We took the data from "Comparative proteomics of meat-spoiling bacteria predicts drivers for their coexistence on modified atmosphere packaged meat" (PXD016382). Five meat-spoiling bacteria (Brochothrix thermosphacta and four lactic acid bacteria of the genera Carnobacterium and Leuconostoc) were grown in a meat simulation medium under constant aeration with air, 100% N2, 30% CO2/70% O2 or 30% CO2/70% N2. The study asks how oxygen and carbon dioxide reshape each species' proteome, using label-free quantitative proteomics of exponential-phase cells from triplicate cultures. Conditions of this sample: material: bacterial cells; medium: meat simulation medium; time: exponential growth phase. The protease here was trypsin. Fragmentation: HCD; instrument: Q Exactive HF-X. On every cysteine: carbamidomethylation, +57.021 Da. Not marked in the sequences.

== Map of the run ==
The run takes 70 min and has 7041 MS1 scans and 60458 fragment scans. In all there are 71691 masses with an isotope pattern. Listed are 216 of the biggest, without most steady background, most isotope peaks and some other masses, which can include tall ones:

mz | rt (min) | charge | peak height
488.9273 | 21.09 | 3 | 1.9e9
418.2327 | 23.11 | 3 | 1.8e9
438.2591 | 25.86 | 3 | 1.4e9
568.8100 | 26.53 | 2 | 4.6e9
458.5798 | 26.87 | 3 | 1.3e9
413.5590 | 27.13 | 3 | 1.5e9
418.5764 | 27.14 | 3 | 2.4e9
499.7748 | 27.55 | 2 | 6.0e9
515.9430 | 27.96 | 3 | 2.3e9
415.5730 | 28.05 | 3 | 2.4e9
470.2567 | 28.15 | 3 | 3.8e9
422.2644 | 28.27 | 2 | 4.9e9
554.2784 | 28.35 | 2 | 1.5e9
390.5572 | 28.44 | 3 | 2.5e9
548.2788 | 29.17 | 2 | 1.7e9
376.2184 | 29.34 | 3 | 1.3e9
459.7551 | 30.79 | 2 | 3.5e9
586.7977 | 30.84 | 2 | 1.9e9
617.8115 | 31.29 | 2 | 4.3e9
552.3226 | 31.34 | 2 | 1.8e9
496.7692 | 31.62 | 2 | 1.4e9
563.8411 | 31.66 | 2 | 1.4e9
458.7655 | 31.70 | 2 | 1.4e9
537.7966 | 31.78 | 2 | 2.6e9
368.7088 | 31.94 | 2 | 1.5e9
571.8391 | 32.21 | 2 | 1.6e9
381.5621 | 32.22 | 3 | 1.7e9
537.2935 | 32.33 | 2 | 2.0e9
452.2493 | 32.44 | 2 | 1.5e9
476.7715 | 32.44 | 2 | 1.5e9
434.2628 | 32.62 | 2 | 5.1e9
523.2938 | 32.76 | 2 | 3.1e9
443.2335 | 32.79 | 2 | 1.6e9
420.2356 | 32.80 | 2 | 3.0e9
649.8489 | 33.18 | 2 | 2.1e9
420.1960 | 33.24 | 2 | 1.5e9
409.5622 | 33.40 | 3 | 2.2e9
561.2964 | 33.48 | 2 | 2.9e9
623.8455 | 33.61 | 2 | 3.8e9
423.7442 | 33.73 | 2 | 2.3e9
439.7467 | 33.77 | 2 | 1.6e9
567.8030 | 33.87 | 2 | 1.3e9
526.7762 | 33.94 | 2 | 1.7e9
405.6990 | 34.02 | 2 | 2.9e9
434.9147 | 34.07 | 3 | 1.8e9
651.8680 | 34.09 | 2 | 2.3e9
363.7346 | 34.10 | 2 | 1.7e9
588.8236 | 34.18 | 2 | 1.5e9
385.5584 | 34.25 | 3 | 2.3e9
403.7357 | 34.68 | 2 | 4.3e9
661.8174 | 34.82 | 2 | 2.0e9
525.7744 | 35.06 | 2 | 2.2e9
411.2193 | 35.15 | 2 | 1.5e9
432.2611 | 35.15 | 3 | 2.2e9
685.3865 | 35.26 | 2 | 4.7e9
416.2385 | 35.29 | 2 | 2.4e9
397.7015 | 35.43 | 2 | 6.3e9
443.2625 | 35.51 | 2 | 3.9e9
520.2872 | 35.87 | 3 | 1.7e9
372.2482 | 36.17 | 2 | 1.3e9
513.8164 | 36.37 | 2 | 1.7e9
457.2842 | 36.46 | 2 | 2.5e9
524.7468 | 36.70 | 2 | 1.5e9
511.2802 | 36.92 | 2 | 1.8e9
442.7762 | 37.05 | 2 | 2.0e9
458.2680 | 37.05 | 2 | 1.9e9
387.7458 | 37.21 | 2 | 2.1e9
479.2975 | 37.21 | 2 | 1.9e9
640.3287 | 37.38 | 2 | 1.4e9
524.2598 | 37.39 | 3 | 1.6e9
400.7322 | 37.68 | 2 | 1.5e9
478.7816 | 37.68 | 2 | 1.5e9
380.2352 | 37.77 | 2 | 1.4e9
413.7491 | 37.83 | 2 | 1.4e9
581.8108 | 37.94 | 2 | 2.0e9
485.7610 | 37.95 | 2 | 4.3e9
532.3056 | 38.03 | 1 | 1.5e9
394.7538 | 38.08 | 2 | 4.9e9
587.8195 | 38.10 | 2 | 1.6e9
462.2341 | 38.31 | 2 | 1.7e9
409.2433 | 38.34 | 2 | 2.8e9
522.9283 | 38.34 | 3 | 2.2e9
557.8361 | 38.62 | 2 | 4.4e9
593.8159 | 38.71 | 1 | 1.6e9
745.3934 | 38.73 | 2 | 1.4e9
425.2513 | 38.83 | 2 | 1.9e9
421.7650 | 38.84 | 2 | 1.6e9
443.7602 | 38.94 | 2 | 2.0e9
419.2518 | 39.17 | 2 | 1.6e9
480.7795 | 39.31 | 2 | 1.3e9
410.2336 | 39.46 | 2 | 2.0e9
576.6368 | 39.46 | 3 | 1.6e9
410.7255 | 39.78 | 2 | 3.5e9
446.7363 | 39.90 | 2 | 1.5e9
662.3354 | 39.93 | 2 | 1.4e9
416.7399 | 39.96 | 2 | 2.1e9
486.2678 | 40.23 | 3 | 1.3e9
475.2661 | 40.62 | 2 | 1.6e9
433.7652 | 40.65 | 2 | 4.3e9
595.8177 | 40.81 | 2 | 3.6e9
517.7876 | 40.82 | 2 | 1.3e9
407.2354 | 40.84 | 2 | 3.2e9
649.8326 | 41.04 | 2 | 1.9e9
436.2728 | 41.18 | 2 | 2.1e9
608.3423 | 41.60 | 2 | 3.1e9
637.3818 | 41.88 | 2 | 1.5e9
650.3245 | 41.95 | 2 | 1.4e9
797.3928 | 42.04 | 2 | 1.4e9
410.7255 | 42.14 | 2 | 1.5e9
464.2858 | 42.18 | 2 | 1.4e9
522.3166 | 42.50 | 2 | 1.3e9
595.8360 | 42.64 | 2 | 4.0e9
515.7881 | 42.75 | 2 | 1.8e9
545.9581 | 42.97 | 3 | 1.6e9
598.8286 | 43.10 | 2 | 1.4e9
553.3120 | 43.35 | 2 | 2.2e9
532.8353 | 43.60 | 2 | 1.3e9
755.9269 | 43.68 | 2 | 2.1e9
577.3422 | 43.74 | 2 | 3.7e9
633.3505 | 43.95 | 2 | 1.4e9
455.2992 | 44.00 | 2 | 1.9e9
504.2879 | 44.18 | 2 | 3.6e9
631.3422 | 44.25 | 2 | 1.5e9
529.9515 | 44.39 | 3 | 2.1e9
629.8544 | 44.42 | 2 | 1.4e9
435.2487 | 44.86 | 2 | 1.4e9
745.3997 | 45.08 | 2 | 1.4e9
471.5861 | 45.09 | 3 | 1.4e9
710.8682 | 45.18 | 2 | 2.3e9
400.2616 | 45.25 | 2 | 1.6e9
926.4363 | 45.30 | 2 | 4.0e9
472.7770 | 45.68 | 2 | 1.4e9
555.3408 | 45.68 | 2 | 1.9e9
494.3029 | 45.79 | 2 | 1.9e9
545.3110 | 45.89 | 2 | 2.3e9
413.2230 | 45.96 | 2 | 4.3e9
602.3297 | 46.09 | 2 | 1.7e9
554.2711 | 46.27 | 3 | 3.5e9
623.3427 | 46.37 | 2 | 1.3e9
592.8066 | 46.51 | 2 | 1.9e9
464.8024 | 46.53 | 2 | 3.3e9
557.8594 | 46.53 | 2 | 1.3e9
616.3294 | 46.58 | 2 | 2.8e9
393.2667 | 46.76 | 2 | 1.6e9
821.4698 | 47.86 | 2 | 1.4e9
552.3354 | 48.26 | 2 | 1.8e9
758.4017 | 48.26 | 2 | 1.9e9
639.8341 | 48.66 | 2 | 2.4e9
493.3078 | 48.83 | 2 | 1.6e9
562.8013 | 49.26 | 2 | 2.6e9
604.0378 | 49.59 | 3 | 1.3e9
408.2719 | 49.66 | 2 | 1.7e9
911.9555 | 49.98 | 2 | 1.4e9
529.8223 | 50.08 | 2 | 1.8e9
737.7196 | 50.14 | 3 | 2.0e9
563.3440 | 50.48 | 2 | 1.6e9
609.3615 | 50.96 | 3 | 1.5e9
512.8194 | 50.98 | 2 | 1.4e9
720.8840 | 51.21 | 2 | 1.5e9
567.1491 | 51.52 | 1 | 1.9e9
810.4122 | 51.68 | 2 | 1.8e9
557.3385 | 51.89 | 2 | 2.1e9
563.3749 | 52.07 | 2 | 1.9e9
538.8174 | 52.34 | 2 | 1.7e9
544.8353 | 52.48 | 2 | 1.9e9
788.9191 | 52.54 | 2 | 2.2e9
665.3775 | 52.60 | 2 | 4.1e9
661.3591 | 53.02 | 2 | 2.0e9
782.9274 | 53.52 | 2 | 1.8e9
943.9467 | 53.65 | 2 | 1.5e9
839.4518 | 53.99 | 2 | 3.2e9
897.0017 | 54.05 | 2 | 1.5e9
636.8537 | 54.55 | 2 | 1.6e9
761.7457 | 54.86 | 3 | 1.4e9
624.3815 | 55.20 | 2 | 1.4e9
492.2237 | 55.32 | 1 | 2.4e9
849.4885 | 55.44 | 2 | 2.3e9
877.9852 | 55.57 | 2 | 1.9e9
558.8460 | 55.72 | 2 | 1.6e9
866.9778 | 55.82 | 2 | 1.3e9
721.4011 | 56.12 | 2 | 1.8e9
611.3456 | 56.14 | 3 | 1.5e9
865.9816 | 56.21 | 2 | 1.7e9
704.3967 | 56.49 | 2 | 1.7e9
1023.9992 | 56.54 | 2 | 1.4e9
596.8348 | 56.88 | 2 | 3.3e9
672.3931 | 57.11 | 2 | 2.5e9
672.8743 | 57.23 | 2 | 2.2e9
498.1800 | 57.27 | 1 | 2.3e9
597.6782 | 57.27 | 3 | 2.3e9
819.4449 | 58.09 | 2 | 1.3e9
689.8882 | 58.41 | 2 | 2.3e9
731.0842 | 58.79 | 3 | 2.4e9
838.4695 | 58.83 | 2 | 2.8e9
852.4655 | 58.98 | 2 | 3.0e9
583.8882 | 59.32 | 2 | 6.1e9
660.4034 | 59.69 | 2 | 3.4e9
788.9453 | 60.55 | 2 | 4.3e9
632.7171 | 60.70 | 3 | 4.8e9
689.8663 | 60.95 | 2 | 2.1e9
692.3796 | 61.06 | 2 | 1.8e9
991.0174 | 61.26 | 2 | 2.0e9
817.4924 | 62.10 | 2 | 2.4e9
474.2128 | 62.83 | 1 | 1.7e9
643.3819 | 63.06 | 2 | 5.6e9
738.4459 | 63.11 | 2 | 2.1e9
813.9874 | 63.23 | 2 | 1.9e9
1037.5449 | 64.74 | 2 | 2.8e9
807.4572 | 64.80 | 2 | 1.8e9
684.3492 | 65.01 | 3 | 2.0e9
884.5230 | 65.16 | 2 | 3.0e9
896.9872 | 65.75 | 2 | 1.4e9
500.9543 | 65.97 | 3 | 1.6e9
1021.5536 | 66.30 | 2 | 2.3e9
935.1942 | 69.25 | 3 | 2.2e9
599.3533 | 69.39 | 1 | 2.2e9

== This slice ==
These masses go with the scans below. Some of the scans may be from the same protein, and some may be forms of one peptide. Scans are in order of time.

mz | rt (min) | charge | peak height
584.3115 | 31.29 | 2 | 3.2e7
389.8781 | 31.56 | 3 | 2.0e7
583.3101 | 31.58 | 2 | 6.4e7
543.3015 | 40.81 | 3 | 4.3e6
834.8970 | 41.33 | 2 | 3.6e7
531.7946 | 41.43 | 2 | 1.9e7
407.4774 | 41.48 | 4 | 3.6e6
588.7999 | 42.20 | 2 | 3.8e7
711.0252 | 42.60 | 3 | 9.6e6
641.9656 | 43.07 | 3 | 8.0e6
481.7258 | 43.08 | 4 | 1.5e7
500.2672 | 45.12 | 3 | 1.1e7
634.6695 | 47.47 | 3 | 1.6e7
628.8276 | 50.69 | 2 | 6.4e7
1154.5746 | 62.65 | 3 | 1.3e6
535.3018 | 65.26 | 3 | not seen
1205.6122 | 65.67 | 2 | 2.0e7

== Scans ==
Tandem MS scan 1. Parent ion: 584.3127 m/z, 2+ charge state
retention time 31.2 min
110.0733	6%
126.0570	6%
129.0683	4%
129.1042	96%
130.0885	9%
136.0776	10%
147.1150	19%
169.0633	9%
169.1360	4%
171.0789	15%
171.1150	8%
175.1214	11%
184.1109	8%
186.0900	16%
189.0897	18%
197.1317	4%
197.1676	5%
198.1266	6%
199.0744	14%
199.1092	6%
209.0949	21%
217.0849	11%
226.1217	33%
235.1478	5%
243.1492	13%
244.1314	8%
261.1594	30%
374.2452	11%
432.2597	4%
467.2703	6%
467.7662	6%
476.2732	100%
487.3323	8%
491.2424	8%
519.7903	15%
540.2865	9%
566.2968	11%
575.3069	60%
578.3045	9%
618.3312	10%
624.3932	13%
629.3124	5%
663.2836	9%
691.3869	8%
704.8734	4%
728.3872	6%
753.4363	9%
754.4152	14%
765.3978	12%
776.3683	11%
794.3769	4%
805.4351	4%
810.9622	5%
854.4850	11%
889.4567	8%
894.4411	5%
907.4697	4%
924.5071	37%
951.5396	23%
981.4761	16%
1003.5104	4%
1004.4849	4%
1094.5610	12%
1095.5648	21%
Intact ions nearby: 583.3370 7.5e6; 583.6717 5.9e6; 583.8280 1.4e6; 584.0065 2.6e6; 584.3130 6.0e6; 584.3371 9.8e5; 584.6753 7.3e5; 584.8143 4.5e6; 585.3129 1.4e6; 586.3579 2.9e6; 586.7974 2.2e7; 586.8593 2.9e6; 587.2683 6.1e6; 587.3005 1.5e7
Proposed peptides:
1) ESPTEHLINK: confident, 99%
Protein: asparagine synthase (glutamine-hydrolyzing) (asnB, A0A1D2LRT6)
Assigned peaks:
* 147.1150 = y1 +K
* 261.1594 = y2 +N
* 374.2452 = y3 +I
* 487.3323 = y4 +L
* 624.3932 = y5 +H
* 753.4363 = y6 +E
* 854.4850 = y7 +T
* 951.5396 = y8 +P
* 476.2732 = y8^2
* 519.7903 = y9^2 +S
* 217.0849 = b2 +ES
* 794.3769 = b7
* 907.4697 = b8 +I
* 129.1042 = y1-H2O
* 130.0885 = y1-NH3
* 243.1492 = y2-H2O
* 244.1314 = y2-NH3
* 467.2703 = y8-H2O^2
* 199.0744 = b2-H2O
* 663.2836 = b6-H2O
* 776.3683 = b7-H2O
* 889.4567 = b8-H2O
* 1004.4849 = b9-NH3
* 189.0897 = a2
* 575.3069 = precursor-H2O^2
* 171.1150 = PT-CO internal
* 199.1092 = PT internal
* 578.3045 = PTEHL internal
* 691.3869 = PTEHLI internal
* 110.0733 = immonium H

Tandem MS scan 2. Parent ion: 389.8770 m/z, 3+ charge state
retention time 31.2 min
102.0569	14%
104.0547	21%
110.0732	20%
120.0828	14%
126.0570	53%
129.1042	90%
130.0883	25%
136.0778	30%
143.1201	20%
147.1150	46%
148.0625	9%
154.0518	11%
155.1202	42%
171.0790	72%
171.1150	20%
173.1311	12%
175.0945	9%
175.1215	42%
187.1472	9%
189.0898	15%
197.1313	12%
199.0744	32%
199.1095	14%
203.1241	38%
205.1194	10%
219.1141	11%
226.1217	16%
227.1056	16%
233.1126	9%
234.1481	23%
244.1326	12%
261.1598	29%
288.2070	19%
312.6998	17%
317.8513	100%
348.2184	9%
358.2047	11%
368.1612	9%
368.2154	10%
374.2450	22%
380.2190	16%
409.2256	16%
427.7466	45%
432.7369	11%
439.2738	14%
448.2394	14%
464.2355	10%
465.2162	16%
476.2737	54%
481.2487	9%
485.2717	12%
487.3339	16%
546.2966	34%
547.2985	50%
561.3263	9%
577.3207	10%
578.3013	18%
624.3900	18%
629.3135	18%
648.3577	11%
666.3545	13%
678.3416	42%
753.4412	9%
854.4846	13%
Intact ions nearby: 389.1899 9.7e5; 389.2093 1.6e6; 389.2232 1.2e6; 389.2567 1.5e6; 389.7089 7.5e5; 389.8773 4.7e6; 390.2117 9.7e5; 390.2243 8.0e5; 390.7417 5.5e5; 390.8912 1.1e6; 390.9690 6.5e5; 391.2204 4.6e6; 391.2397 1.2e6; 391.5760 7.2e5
Same neutral mass as scan 1, at another charge and at about the same time. Shared peaks include that scan's y1, y2, y3, y4, y5, y6, y7 and y8^2.
Proposed peptides:
1) ESPTEHLINK: confident, 99%
Protein: asparagine synthase (glutamine-hydrolyzing) (asnB, A0A1D2LRT6)
Assigned peaks:
* 147.1150 = y1 +K
* 261.1598 = y2 +N
* 374.2450 = y3 +I
* 487.3339 = y4 +L
* 624.3900 = y5 +H
* 312.6998 = y5^2
* 753.4412 = y6 +E
* 854.4846 = y7 +T
* 427.7466 = y7^2
* 476.2737 = y8^2 +P
* 317.8513 = y8^3
* 129.1042 = y1-H2O
* 130.0883 = y1-NH3
* 244.1326 = y2-NH3
* 368.2154 = y6-H2O^2
* 199.0744 = b2-H2O
* 102.0569 = a1
* 189.0898 = a2
* 368.1612 = TEH internal
* 465.2162 = PTEH internal
* 481.2487 = TEHL internal
* 578.3013 = PTEHL internal
* 110.0732 = immonium H

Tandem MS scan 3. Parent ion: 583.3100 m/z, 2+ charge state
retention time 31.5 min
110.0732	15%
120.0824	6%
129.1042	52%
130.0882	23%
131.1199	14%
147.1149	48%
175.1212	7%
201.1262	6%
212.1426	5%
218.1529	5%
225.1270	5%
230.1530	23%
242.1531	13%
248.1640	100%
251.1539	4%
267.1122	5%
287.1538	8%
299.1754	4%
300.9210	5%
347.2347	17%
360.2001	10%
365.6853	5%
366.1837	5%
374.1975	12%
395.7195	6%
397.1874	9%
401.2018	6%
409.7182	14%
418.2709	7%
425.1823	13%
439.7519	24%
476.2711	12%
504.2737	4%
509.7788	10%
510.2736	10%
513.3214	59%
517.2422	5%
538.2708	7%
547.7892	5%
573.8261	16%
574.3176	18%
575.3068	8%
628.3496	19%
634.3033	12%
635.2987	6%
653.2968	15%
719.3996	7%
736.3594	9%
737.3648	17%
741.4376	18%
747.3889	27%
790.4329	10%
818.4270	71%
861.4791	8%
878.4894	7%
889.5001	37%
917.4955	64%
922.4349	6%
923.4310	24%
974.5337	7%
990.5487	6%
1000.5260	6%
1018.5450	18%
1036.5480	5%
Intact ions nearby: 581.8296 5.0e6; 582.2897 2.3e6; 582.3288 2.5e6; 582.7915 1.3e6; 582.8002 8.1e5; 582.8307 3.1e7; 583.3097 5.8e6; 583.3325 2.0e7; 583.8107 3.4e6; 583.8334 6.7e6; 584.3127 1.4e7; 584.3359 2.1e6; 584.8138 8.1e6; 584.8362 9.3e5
Proposed peptides:
1) ASEHLDPIQR: confident, 99%
Protein: asparagine synthase (glutamine-hydrolyzing) (asnB, A0A1D2LRT6)
Assigned peaks:
* 175.1212 = y1 +R
* 513.3214 = y4 +PIQ
* 628.3496 = y5 +D
* 741.4376 = y6 +L
* 878.4894 = y7 +H
* 439.7519 = y7^2
* 504.2737 = y8^2 +E
* 547.7892 = y9^2 +S
* 425.1823 = b4
* 538.2708 = b5 +L
* 653.2968 = b6 +D
* 397.1874 = a4
* 510.2736 = a5
* 110.0732 = immonium H

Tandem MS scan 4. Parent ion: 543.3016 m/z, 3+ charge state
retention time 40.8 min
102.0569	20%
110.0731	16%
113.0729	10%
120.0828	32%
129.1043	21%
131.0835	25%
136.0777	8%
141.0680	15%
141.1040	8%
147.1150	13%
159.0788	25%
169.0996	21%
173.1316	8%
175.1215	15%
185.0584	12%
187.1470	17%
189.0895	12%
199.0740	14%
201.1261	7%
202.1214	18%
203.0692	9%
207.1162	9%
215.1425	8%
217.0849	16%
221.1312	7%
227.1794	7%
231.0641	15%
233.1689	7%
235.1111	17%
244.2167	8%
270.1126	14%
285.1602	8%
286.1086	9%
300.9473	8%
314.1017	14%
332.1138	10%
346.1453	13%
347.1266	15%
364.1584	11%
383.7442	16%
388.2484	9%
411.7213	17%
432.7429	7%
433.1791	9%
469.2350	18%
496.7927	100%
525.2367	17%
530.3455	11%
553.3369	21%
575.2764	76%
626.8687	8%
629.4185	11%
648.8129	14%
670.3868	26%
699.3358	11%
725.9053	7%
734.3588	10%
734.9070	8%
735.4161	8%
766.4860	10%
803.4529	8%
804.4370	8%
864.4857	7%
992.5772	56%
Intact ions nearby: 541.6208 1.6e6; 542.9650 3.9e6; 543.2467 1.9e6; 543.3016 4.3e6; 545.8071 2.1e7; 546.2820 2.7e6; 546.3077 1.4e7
Proposed peptides:
1) ASESFIPEHVLNRK isolated at M+1: confident, 99%
Protein: asparagine synthase (glutamine-hydrolyzing) (asnB, A0A1D2LRT6)
Assigned peaks:
* 147.1150 = y1 +K
* 530.3455 = y4 +LNR
* 629.4185 = y5 +V
* 766.4860 = y6 +H
* 383.7442 = y6^2
* 992.5772 = y8 +PE
* 496.7927 = y8^2
* 553.3369 = y9^2 +I
* 626.8687 = y10^2 +F
* 670.3868 = y11^2 +S
* 734.9070 = y12^2 +E
* 159.0788 = b2 +AS
* 129.1043 = y1-H2O
* 725.9053 = y12-H2O^2
* 141.0680 = b2-H2O
* 270.1126 = b3-H2O
* 131.0835 = a2
* 346.1453 = ESF-H2O internal
* 364.1584 = ESF internal
* 102.0569 = immonium E
* 110.0731 = immonium H
* 120.0828 = immonium F

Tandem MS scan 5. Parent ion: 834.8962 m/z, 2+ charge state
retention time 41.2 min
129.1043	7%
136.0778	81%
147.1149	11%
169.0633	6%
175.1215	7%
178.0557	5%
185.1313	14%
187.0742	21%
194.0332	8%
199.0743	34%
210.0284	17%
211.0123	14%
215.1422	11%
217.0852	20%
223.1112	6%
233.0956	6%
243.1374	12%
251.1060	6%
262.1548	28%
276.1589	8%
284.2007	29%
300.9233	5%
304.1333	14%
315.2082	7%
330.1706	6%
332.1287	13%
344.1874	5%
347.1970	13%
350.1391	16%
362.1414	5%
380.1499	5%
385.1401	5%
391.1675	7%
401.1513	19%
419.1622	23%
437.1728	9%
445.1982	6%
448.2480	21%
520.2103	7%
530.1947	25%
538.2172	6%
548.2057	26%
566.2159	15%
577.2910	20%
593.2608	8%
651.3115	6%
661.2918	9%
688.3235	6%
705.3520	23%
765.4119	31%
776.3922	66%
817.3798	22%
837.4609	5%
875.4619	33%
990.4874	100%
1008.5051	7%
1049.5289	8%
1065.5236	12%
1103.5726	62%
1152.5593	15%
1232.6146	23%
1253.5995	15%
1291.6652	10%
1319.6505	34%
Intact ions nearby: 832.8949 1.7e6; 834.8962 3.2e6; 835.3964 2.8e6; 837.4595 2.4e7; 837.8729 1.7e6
Proposed peptides:
1) EGYSEIDVAQETAEK: confident, 99%
Protein: asparagine synthase (glutamine-hydrolyzing) (asnB, A0A1D2LRT6)
Assigned peaks:
* 147.1149 = y1 +K
* 276.1589 = y2 +E
* 347.1970 = y3 +A
* 448.2480 = y4 +T
* 577.2910 = y5 +E
* 705.3520 = y6 +Q
* 776.3922 = y7 +A
* 875.4619 = y8 +V
* 990.4874 = y9 +D
* 1103.5726 = y10 +I
* 1232.6146 = y11 +E
* 1319.6505 = y12 +S
* 187.0742 = b2 +EG
* 350.1391 = b3 +Y
* 437.1728 = b4 +S
* 566.2159 = b5 +E
* 129.1043 = y1-H2O
* 330.1706 = y3-NH3
* 688.3235 = y6-NH3
* 169.0633 = b2-H2O
* 332.1287 = b3-H2O
* 419.1622 = b4-H2O
* 548.2057 = b5-H2O
* 661.2918 = b6-H2O
* 199.0743 = SE-H2O internal
* 215.1422 = EI-CO internal
* 217.0852 = SE internal
* 223.1112 = YS-CO internal
* 233.0956 = YS-H2O internal
* 243.1374 = EI internal
* 251.1060 = YS internal
* 362.1414 = YSE-H2O internal
* 380.1499 = YSE internal
* 445.1982 = SEID internal
* 136.0778 = immonium Y

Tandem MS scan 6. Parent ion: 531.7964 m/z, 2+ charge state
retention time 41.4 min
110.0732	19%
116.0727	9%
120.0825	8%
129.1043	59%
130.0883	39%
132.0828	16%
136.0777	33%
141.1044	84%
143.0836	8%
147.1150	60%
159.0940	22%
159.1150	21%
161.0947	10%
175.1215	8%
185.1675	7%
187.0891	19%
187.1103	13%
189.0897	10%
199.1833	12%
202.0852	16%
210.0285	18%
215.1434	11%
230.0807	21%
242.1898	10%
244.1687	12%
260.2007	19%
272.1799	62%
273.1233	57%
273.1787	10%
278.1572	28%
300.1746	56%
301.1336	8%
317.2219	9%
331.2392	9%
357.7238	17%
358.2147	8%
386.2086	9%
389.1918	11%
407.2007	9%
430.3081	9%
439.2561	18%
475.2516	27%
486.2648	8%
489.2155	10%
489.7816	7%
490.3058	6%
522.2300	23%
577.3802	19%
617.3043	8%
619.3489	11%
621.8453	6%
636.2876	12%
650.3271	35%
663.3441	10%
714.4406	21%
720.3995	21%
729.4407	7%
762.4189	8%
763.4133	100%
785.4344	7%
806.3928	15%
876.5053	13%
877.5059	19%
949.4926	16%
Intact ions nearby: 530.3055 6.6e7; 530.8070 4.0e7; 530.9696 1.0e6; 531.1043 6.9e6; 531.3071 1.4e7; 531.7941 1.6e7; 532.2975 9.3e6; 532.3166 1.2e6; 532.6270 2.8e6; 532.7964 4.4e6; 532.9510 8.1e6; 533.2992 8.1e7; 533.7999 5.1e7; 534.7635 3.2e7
Proposed peptides:
1) LWLKDEMK: confident, 99%
Protein: asparagine synthase (glutamine-hydrolyzing) (asnB, A0A1D2LRT6)
Assigned peaks:
* 147.1150 = y1 +K
* 278.1572 = y2 +M
* 407.2007 = y3 +E
* 522.2300 = y4 +D
* 650.3271 = y5 +K
* 763.4133 = y6 +L
* 949.4926 = y7 +W
* 475.2516 = y7^2
* 300.1746 = b2 +LW
* 785.4344 = b6
* 129.1043 = y1-H2O
* 130.0883 = y1-NH3
* 389.1918 = y3-H2O
* 272.1799 = a2
* 486.2648 = LKDE internal
* 159.0940 = immonium W

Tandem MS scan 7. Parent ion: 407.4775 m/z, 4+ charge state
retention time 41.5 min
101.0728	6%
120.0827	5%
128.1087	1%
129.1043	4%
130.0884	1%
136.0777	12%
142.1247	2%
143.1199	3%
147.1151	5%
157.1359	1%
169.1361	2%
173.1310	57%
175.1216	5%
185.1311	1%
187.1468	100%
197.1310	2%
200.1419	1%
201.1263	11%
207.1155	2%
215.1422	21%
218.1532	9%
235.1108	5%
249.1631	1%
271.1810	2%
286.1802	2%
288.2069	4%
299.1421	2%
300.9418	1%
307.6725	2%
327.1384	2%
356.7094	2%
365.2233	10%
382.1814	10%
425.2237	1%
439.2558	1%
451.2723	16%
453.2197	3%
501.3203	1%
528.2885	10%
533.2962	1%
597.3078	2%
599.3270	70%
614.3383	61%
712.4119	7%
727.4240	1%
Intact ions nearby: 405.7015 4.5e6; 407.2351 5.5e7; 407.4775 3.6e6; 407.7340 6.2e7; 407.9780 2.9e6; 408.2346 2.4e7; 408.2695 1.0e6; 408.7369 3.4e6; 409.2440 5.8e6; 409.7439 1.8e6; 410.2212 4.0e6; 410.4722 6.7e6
Proposed peptides:
1) KASESFIPEHVLNR: possible, 45%
Protein: asparagine synthase (glutamine-hydrolyzing) (asnB, A0A1D2LRT6), if the peptide is right
Assigned peaks:
* 175.1216 = y1 +R
* 501.3203 = y4 +VLN
* 200.1419 = b2 +KA
* 120.0827 = immonium F

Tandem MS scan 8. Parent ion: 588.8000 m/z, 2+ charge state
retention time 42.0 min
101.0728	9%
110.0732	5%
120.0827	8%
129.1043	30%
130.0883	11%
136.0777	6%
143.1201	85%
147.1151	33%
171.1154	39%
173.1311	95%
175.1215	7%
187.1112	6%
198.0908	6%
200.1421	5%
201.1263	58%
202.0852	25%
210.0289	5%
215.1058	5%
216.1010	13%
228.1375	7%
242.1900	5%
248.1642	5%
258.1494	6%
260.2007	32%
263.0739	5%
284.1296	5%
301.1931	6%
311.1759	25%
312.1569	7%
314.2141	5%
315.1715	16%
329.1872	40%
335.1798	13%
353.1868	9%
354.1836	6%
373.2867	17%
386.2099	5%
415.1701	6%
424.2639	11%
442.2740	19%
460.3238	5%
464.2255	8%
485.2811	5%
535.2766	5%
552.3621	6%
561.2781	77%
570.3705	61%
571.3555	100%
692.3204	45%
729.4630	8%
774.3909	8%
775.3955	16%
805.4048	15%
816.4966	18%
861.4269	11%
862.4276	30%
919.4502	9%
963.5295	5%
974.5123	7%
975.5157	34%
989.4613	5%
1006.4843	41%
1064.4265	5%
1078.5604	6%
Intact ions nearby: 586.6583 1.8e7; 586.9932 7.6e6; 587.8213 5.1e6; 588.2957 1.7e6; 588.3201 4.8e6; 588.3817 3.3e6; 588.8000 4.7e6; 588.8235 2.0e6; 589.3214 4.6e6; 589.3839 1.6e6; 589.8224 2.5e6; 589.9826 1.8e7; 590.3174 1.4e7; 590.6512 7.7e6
Proposed peptides:
1) AVSNIMPEGMK: confident, 99%
Protein: asparagine synthase (glutamine-hydrolyzing) (asnB, A0A1D2LRT6)
Assigned peaks:
* 147.1151 = y1 +K
* 335.1798 = y3 +GM
* 464.2255 = y4 +E
* 561.2781 = y5 +P
* 692.3204 = y6 +M
* 805.4048 = y7 +I
* 919.4502 = y8 +N
* 1006.4843 = y9 +S
* 171.1154 = b2 +AV
* 258.1494 = b3 +S
* 485.2811 = b5 +NI
* 129.1043 = y1-H2O
* 130.0883 = y1-NH3
* 989.4613 = y9-NH3
* 354.1836 = b4-H2O
* 143.1201 = a2
* 284.1296 = PEG internal
* 315.1715 = SNI internal
* 415.1701 = MPEG internal
Looks chimeric with: VDM[Oxidation]SGEGIILK/2 at m/z 589.32, with b2 215.1058, y2 260.2007, y3 373.2867, y7 729.4630, y8 816.4966, y9 963.5295, y10 1078.5604

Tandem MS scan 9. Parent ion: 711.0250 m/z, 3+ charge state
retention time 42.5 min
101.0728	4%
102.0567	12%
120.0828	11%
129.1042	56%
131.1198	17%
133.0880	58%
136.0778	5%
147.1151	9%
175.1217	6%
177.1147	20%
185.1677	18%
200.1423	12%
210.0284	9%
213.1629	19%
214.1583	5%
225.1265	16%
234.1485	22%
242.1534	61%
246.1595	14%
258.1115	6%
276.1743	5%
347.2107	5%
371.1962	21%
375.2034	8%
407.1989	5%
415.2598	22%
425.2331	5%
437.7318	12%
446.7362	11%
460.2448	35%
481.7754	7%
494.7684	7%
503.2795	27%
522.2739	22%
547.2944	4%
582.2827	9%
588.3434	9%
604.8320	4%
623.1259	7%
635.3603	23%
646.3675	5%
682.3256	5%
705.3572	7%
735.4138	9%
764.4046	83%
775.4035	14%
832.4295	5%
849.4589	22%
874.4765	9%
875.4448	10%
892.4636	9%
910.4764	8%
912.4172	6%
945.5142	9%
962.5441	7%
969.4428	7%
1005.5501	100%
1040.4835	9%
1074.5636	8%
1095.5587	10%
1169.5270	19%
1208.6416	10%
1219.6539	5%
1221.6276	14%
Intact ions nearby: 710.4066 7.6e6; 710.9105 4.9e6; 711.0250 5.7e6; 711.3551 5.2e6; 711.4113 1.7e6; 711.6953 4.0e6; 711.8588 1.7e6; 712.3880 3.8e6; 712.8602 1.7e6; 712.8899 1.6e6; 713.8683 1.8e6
Proposed peptides:
1) KYDFQTEGAEINFKPESK: confident, 99%
Protein: asparagine synthase (glutamine-hydrolyzing) (asnB, A0A1D2LRT6)
Assigned peaks:
* 147.1151 = y1 +K
* 234.1485 = y2 +S
* 460.2448 = y4 +PE
* 588.3434 = y5 +K
* 735.4138 = y6 +F
* 849.4589 = y7 +N
* 425.2331 = y7^2
* 962.5441 = y8 +I
* 481.7754 = y8^2
* 1219.6539 = y11 +GAE
* 407.1989 = b3 +KYD
* 682.3256 = b5 +FQ
* 912.4172 = b7 +TE
* 969.4428 = b8 +G
* 1040.4835 = b9 +A
* 1169.5270 = b10 +E
* 129.1042 = y1-H2O
* 832.4295 = y7-NH3
* 945.5142 = y8-NH3
* 1074.5636 = y9-NH3
* 705.3572 = precursor-NH3^3
* 258.1115 = EGA internal
* 371.1962 = GAEI internal
* 101.0728 = immonium Q
* 102.0567 = immonium E
* 120.0828 = immonium F
* 136.0778 = immonium Y
Looks chimeric with: AKFEAVAEDIATR/2 at m/z 710.89, with y1 175.1217, b2 200.1423, b3 347.2107, b5 547.2944, b6 646.3675, y7 775.4035, y8 874.4765, y11 1221.6276

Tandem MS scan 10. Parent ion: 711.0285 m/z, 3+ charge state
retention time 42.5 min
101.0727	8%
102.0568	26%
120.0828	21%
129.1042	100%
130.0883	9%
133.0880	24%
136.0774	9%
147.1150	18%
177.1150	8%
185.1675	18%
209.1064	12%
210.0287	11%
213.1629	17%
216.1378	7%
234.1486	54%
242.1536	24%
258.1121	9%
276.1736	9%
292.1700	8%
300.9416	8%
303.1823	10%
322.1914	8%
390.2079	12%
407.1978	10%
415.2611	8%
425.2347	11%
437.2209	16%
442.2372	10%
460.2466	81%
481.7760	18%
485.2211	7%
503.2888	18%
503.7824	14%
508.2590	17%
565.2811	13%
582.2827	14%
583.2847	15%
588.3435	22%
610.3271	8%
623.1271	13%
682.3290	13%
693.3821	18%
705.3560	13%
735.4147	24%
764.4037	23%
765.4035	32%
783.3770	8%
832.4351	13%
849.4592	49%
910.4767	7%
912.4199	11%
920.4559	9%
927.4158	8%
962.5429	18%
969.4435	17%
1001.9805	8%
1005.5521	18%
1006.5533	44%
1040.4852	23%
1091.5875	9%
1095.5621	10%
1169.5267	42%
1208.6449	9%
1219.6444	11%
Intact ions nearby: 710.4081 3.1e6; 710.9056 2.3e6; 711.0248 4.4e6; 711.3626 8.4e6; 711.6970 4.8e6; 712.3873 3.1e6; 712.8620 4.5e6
The same precursor as scan 9 and at about the same time. The peaks in common include scan 9's y4, y5, y6, y7, y7^2, y8, y8^2 and y11.
Proposed peptides:
1) KYDFQTEGAEINFKPESK: confident, 99%
Protein: asparagine synthase (glutamine-hydrolyzing) (asnB, A0A1D2LRT6)
Assigned peaks:
* 147.1150 = y1 +K
* 234.1486 = y2 +S
* 460.2466 = y4 +PE
* 588.3435 = y5 +K
* 735.4147 = y6 +F
* 849.4592 = y7 +N
* 425.2347 = y7^2
* 962.5429 = y8 +I
* 481.7760 = y8^2
* 1091.5875 = y9 +E
* 1219.6444 = y11 +GA
* 610.3271 = y11^2
* 920.4559 = y16^2
* 1001.9805 = y17^2 +Y
* 292.1700 = b2 +KY
* 407.1978 = b3 +D
* 682.3290 = b5 +FQ
* 783.3770 = b6 +T
* 912.4199 = b7 +E
* 969.4435 = b8 +G
* 485.2211 = b8^2
* 1040.4852 = b9 +A
* 1169.5267 = b10 +E
* 129.1042 = y1-H2O
* 130.0883 = y1-NH3
* 216.1378 = y2-H2O
* 442.2372 = y4-H2O
* 832.4351 = y7-NH3
* 705.3560 = precursor-NH3^3
* 258.1121 = EGA internal
* 276.1736 = FK internal
* 101.0727 = immonium Q
* 102.0568 = immonium E
* 120.0828 = immonium F
* 136.0774 = immonium Y

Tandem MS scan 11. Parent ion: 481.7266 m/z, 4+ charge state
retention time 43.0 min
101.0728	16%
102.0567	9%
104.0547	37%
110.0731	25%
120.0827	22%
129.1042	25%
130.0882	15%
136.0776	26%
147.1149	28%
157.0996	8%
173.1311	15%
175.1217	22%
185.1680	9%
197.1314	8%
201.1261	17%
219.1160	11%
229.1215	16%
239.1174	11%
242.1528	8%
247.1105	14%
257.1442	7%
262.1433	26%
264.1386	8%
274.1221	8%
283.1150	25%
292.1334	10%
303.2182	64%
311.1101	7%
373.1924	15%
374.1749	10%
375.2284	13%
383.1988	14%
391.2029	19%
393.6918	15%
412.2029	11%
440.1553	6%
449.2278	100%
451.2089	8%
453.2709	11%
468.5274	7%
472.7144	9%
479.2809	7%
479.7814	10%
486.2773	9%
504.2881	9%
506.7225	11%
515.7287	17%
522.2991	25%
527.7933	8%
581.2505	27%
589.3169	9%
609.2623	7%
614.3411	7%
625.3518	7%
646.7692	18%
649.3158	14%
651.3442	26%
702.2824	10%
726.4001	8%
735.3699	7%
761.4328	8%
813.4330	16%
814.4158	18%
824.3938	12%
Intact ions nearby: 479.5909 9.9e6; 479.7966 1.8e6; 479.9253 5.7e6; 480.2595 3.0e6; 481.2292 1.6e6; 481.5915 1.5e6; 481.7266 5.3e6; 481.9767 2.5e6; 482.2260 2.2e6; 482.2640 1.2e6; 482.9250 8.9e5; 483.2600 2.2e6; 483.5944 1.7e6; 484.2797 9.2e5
Proposed peptides:
1) QYVLQMMEDHCADKR: confident, 99%
Protein: asparagine synthase (glutamine-hydrolyzing) (asnB, A0A1D2LRT6)
Assigned peaks:
* 175.1217 = y1 +R
* 303.2182 = y2 +K
* 649.3158 = y5 +CAD
* 393.6918 = y6^2 +H
* 451.2089 = y7^2 +D
* 515.7287 = y8^2 +E
* 581.2505 = y9^2 +M
* 646.7692 = y10^2 +M
* 292.1334 = b2 +QY
* 391.2029 = b3 +V
* 504.2881 = b4 +L
* 506.7225 = y8-H2O^2
* 702.2824 = y11-NH3^2
* 274.1221 = b2-H2O
* 373.1924 = b3-H2O
* 374.1749 = b3-NH3
* 486.2773 = b4-H2O
* 614.3411 = b5-H2O
* 101.0728 = a1
* 264.1386 = a2
* 102.0567 = immonium E
* 104.0547 = immonium M
* 110.0731 = immonium H
* 136.0776 = immonium Y
Looks chimeric with: M[Oxidation]YEFLDK/2 at m/z 481.23, with y1 147.1149, y2 262.1433, b2 311.1101, y3 375.2284, b3 440.1553, y4 522.2991, y5 651.3442

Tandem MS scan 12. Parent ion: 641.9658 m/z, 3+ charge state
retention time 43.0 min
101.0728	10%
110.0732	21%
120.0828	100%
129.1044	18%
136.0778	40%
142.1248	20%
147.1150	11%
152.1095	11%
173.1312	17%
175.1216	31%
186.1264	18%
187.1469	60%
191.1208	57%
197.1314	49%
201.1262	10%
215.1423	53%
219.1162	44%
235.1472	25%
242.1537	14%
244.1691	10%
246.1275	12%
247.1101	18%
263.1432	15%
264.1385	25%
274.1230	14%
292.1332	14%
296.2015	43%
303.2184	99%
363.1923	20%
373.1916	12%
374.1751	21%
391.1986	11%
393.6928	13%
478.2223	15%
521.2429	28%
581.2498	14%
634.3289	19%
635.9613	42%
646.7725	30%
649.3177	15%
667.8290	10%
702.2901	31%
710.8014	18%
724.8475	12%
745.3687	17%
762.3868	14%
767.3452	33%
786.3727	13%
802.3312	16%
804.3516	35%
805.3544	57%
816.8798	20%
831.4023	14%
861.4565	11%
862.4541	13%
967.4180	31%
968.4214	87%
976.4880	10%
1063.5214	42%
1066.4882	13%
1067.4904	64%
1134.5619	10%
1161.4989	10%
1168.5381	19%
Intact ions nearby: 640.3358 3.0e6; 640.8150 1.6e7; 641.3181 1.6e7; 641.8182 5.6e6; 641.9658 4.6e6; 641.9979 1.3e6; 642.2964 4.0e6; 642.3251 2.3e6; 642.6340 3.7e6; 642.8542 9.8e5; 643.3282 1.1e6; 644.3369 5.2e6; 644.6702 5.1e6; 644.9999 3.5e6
Same neutral mass as scan 11, in a different charge state and at about the same time. Recurring here: that scan's b2, b3, y1, y2, y5, y6^2, y9^2 and y10^2.
Proposed peptides:
1) QYVLQMMEDHCADKR: confident, 99%
Protein: asparagine synthase (glutamine-hydrolyzing) (asnB, A0A1D2LRT6)
Assigned peaks:
* 175.1216 = y1 +R
* 303.2184 = y2 +K
* 649.3177 = y5 +CAD
* 786.3727 = y6 +H
* 393.6928 = y6^2
* 1161.4989 = y9 +MED
* 581.2498 = y9^2
* 646.7725 = y10^2 +M
* 710.8014 = y11^2 +Q
* 767.3452 = y12^2 +L
* 816.8798 = y13^2 +V
* 292.1332 = b2 +QY
* 391.1986 = b3 +V
* 702.2901 = y11-NH3^2
* 274.1230 = b2-H2O
* 373.1916 = b3-H2O
* 374.1751 = b3-NH3
* 802.3312 = b13-H2O^2
* 101.0728 = a1
* 264.1385 = a2
* 635.9613 = precursor-H2O^3
* 110.0732 = immonium H
* 136.0778 = immonium Y
Looks chimeric with: LTVYYYDTDK/2 at m/z 640.81, with y1 147.1150, b2 215.1423, y3 363.1923, y4 478.2223, y6 804.3516, y7 967.4180, y8 1066.4882

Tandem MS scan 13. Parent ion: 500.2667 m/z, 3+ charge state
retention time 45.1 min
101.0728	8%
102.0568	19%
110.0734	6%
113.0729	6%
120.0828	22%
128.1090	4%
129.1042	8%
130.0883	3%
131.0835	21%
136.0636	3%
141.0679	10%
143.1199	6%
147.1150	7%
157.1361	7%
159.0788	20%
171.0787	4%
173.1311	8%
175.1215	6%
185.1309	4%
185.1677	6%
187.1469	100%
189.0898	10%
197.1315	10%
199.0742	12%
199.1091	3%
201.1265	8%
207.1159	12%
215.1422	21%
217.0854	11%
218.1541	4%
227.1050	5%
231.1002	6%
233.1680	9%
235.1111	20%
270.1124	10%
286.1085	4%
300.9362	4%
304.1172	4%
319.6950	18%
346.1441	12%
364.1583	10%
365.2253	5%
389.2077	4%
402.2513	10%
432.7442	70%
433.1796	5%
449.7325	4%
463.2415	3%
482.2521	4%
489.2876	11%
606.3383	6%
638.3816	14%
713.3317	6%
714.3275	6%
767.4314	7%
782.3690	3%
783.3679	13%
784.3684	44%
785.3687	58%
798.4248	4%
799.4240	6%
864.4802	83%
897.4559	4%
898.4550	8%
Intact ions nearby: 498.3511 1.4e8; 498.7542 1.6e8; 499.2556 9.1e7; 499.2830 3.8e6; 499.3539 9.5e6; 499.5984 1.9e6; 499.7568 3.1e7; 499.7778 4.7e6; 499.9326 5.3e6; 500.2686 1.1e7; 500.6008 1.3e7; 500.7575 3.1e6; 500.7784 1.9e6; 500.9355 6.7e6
Proposed peptides:
1) ASESFIPEHVLNR: confident, 99%
Protein: asparagine synthase (glutamine-hydrolyzing) (asnB, A0A1D2LRT6)
Assigned peaks:
* 175.1215 = y1 +R
* 402.2513 = y3 +LN
* 638.3816 = y5 +HV
* 319.6950 = y5^2
* 767.4314 = y6 +E
* 864.4802 = y7 +P
* 432.7442 = y7^2
* 489.2876 = y8^2 +I
* 606.3383 = y10^2 +SF
* 159.0788 = b2 +AS
* 141.0679 = b2-H2O
* 270.1124 = b3-H2O
* 131.0835 = a2
* 286.1085 = SES-H2O internal
* 304.1172 = SES internal
* 346.1441 = ESF-H2O internal
* 364.1583 = ESF internal
* 102.0568 = immonium E
* 110.0734 = immonium H
* 120.0828 = immonium F

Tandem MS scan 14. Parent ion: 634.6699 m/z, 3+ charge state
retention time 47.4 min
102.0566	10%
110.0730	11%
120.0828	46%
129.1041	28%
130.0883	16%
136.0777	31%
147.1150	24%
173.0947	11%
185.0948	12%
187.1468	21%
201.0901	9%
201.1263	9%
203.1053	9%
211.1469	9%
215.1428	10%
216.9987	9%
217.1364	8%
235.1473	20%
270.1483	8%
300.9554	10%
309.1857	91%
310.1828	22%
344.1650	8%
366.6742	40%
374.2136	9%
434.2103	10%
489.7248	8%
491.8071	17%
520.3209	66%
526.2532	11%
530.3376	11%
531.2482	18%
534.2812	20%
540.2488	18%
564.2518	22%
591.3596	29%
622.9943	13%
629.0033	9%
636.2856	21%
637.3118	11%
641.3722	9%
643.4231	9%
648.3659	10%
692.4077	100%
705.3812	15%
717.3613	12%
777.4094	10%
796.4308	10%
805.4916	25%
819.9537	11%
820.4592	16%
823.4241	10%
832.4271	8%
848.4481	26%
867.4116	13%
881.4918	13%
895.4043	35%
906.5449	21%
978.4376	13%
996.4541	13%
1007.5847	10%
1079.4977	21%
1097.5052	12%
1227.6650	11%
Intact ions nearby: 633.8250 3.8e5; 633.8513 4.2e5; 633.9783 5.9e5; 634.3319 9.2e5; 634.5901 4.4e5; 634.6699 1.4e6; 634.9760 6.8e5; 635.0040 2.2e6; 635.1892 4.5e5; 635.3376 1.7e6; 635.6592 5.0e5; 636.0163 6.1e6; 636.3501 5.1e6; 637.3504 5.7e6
Proposed peptides:
1) YREDAPYTTITAPLYK: confident, 99%
Protein: asparagine synthase (glutamine-hydrolyzing) (asnB, A0A1D2LRT6)
Assigned peaks:
* 147.1150 = y1 +K
* 310.1828 = y2 +Y
* 520.3209 = y4 +PL
* 591.3596 = y5 +A
* 692.4077 = y6 +T
* 805.4916 = y7 +I
* 906.5449 = y8 +T
* 1007.5847 = y9 +T
* 564.2518 = b4
* 366.6742 = b6^2 +AP
* 895.4043 = b7 +Y
* 996.4541 = b8 +T
* 1097.5052 = b9 +T
* 129.1041 = y1-H2O
* 130.0883 = y1-NH3
* 978.4376 = b8-H2O
* 489.7248 = b8-H2O^2
* 1079.4977 = b9-H2O
* 540.2488 = b9-H2O^2
* 867.4116 = a7
* 173.0947 = TA internal
* 185.0948 = TT-H2O internal
* 187.1468 = TI-CO internal
* 203.1053 = TT internal
* 211.1469 = PL internal
* 215.1428 = TI internal
* 270.1483 = TAP internal
* 374.2136 = PLY internal
* 102.0566 = immonium E
* 136.0777 = immonium Y

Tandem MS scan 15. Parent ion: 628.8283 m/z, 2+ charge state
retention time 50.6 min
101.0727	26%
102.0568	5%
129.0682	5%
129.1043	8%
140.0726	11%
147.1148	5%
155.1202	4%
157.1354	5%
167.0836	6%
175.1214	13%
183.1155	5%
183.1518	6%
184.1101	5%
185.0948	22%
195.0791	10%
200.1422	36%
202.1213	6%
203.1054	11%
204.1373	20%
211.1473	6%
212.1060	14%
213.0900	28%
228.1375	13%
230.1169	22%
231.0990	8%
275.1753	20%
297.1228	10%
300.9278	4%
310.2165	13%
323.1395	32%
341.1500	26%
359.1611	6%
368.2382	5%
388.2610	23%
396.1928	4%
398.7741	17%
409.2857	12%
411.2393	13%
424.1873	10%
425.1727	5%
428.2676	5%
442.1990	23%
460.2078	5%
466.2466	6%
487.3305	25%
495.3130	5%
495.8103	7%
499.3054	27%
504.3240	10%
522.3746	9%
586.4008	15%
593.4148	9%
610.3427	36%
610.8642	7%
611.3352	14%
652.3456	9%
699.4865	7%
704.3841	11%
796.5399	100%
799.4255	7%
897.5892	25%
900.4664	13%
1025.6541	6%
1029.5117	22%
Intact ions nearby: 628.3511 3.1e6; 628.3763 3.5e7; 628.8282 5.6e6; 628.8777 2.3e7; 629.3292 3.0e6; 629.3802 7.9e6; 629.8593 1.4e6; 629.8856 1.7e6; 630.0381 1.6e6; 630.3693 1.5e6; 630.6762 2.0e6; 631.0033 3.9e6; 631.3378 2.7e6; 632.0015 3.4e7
Proposed peptides:
1) NIETFSVGFSR: probable, 90%
Protein: asparagine synthase (glutamine-hydrolyzing) (asnB, A0A1D2LRT6)
Assigned peaks:
* 175.1214 = y1 +R
* 466.2466 = y4 +GFS
* 652.3456 = y6 +SV
* 799.4255 = y7 +F
* 900.4664 = y8 +T
* 1029.5117 = y9 +E
* 228.1375 = b2 +NI
* 200.1422 = a2
* 102.0568 = immonium E
Looks chimeric with: ETQTPLVVLAGK/2 at m/z 628.38, with y1 147.1148, y2 204.1373, b2 231.0990, y3 275.1753, b3 359.1611, y4 388.2610, b4 460.2078, y5 487.3305, y6 586.4008, y7 699.4865, y8 796.5399, y9 897.5892, y10 1025.6541

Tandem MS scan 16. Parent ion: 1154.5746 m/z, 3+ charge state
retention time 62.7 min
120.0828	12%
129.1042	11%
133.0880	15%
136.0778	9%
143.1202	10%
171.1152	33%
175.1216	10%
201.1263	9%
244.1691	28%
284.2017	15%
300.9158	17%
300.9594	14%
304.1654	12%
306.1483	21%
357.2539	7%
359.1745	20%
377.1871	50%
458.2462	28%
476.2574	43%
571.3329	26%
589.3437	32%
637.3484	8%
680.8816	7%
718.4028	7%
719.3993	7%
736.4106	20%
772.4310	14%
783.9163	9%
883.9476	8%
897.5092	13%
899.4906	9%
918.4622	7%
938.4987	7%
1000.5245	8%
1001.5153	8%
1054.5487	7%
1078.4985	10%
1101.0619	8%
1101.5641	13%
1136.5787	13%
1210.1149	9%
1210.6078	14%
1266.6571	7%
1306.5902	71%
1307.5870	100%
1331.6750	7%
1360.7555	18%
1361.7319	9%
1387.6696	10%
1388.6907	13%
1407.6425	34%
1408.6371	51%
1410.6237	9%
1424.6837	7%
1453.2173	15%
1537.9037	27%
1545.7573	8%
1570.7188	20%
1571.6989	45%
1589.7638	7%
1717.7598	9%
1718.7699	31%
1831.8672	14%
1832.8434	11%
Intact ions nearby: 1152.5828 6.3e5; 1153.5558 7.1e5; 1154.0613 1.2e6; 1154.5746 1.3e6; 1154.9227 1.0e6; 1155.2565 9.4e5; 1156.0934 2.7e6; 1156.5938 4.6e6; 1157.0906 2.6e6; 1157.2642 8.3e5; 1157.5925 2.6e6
Proposed peptides:
1) VALSGEGADELFAGYTIYNEPNSLAMFDKIPK isolated at M+1: unlikely, 25%
Protein: asparagine synthase (glutamine-hydrolyzing) (asnB, A0A1D2LRT6), if the peptide is right
Assigned peaks:
* 244.1691 = y2 +PK
* 357.2539 = y3 +I
* 1360.7555 = y12
* 680.8816 = y12^2
* 883.9476 = y15^2 +YNE
* 1101.0619 = y19^2
* 1136.5787 = y20^2 +A
* 1210.1149 = y21^2 +F
* 1266.6571 = y22^2 +L
* 1388.6907 = y24^2 +DE
* 1545.7573 = y28^2
* 171.1152 = b2 +VA
* 284.2017 = b3 +L
* 129.1042 = y1-H2O
* 143.1202 = a2
* 120.0828 = immonium F
* 136.0778 = immonium Y
* 1101.5641 = y19^2 13C
* 1210.6078 = y21^2 13C

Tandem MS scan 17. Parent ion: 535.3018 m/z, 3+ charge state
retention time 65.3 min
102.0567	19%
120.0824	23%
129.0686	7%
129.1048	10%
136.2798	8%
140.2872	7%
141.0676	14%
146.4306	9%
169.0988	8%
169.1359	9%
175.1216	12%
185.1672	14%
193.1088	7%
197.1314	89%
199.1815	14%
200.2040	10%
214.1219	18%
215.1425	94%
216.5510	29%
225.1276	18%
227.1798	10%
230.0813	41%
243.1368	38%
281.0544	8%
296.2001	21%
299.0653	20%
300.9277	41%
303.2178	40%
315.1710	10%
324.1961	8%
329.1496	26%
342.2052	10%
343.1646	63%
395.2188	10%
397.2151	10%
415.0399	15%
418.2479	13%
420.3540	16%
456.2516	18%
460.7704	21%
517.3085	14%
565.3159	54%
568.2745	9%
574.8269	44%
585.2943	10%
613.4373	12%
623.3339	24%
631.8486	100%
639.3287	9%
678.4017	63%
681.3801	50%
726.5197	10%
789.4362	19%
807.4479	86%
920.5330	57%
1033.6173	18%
Proposed peptides:
1) ELVNDLLEIFDRK: confident, 99%
Protein: Uncharacterized protein (CNY62_01830, A0A1D2LTL2)
Assigned peaks:
* 303.2178 = y2 +RK
* 418.2479 = y3 +D
* 565.3159 = y4 +F
* 678.4017 = y5 +I
* 807.4479 = y6 +E
* 920.5330 = y7 +L
* 460.7704 = y7^2
* 1033.6173 = y8 +L
* 517.3085 = y8^2
* 574.8269 = y9^2 +D
* 631.8486 = y10^2 +N
* 681.3801 = y11^2 +V
* 243.1368 = b2 +EL
* 342.2052 = b3 +V
* 456.2516 = b4 +N
* 129.1048 = y1-H2O
* 789.4362 = y6-H2O
* 395.2188 = y6-H2O^2
* 623.3339 = y10-NH3^2
* 225.1276 = b2-H2O
* 324.1961 = b3-H2O
* 102.0567 = a1
* 215.1425 = a2
* 199.1815 = LL-CO internal
* 214.1219 = VN internal
* 227.1798 = LL internal
* 230.0813 = ND internal
* 329.1496 = VND internal
* 343.1646 = NDL internal
* 120.0824 = immonium F

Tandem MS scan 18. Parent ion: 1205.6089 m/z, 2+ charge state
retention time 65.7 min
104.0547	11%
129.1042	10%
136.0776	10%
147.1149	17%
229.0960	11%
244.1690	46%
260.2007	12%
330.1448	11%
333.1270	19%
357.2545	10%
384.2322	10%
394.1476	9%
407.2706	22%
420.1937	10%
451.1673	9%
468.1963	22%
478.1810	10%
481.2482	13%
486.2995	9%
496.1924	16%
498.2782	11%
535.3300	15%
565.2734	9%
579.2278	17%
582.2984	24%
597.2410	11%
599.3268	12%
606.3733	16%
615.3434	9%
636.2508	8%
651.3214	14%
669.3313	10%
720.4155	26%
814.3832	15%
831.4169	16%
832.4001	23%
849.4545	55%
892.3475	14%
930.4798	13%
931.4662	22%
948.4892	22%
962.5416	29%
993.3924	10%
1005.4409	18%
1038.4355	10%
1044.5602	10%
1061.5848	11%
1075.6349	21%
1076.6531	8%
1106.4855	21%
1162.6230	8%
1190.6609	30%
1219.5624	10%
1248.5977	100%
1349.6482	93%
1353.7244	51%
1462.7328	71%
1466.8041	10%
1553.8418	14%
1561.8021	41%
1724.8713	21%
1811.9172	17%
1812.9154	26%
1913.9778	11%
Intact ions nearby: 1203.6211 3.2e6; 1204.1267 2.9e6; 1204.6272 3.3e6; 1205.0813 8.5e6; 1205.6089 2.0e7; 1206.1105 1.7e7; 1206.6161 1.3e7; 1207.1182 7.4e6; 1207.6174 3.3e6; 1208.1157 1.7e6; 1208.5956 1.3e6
Proposed peptides:
1) LGVNNTSYVITPEEFMEELPK: confident, 99%
Protein: asparagine synthase (glutamine-hydrolyzing) (asnB, A0A1D2LRT6)
Assigned peaks:
* 147.1149 = y1 +K
* 244.1690 = y2 +P
* 357.2545 = y3 +L
* 486.2995 = y4 +E
* 615.3434 = y5 +E
* 1248.5977 = y10
* 1349.6482 = y11 +T
* 1462.7328 = y12 +I
* 1561.8021 = y13 +V
* 1724.8713 = y14 +Y
* 1811.9172 = y15 +S
* 384.2322 = b4
* 498.2782 = b5 +N
* 599.3268 = b6 +T
* 948.4892 = b9 +SYV
* 1061.5848 = b10 +I
* 1162.6230 = b11 +T
* 129.1042 = y1-H2O
* 481.2482 = b5-NH3
* 582.2984 = b6-NH3
* 669.3313 = b7-NH3
* 831.4169 = b8-H2O
* 832.4001 = b8-NH3
* 930.4798 = b9-H2O
* 931.4662 = b9-NH3
* 1044.5602 = b10-NH3
* 229.0960 = NN internal
* 330.1448 = NNT internal
* 104.0547 = immonium M
* 136.0776 = immonium Y
Looks chimeric with: SGMGYTGSDSIYDLIENAQFIK/2 at m/z 1205.08, with y2 260.2007, b4 333.1270, y3 407.2706, b5 496.1924, y4 535.3300, b6 597.2410, y5 606.3733, y6 720.4155, y7 849.4545, y8 962.5416, y9 1075.6349, y10 1190.6609, y11 1353.7244, y12 1466.8041, y13 1553.8418, y16 1812.9154, y17 1913.9778

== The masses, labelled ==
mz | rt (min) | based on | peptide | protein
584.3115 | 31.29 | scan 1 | ESPTEHLINK | asnB
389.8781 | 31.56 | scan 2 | ESPTEHLINK | asnB
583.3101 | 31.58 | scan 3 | ASEHLDPIQR | asnB
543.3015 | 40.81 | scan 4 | ASESFIPEHVLNRK isolated at M+1 | asnB
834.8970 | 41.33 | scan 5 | EGYSEIDVAQETAEK | asnB
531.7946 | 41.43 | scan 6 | LWLKDEMK | asnB
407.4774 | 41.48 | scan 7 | KASESFIPEHVLNR (only a guess) | asnB, if the peptide is right
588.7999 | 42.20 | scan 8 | AVSNIMPEGMK | asnB
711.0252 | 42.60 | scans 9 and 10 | KYDFQTEGAEINFKPESK | asnB
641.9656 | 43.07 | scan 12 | QYVLQMMEDHCADKR | asnB
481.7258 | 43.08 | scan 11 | QYVLQMMEDHCADKR | asnB
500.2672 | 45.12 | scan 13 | ASESFIPEHVLNR | asnB
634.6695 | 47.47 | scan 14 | YREDAPYTTITAPLYK | asnB
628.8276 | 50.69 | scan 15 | NIETFSVGFSR | asnB
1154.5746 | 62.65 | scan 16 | VALSGEGADELFAGYTIYNEPNSLAMFDKIPK isolated at M+1 (only a guess) | asnB, if the peptide is right
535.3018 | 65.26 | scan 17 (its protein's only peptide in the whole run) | ELVNDLLEIFDRK | Uncharacterized protein (A0A1D2LTL2) (rests on one peptide)
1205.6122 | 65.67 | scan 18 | LGVNNTSYVITPEEFMEELPK | asnB

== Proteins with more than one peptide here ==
- Scans 1, 2, 3, 4, 5, 6, 8, 9, 10, 11, 12, 13, 14, 15 and 18: 12 peptides of asparagine synthase (glutamine-hydrolyzing) (asnB, A0A1D2LRT6). These scans cover residues 282-328, 397-407, 442-467, 530-543, 553-560, 569-593 and 616-633 of its 633 residues. Scans 7 and 16 may belong here too.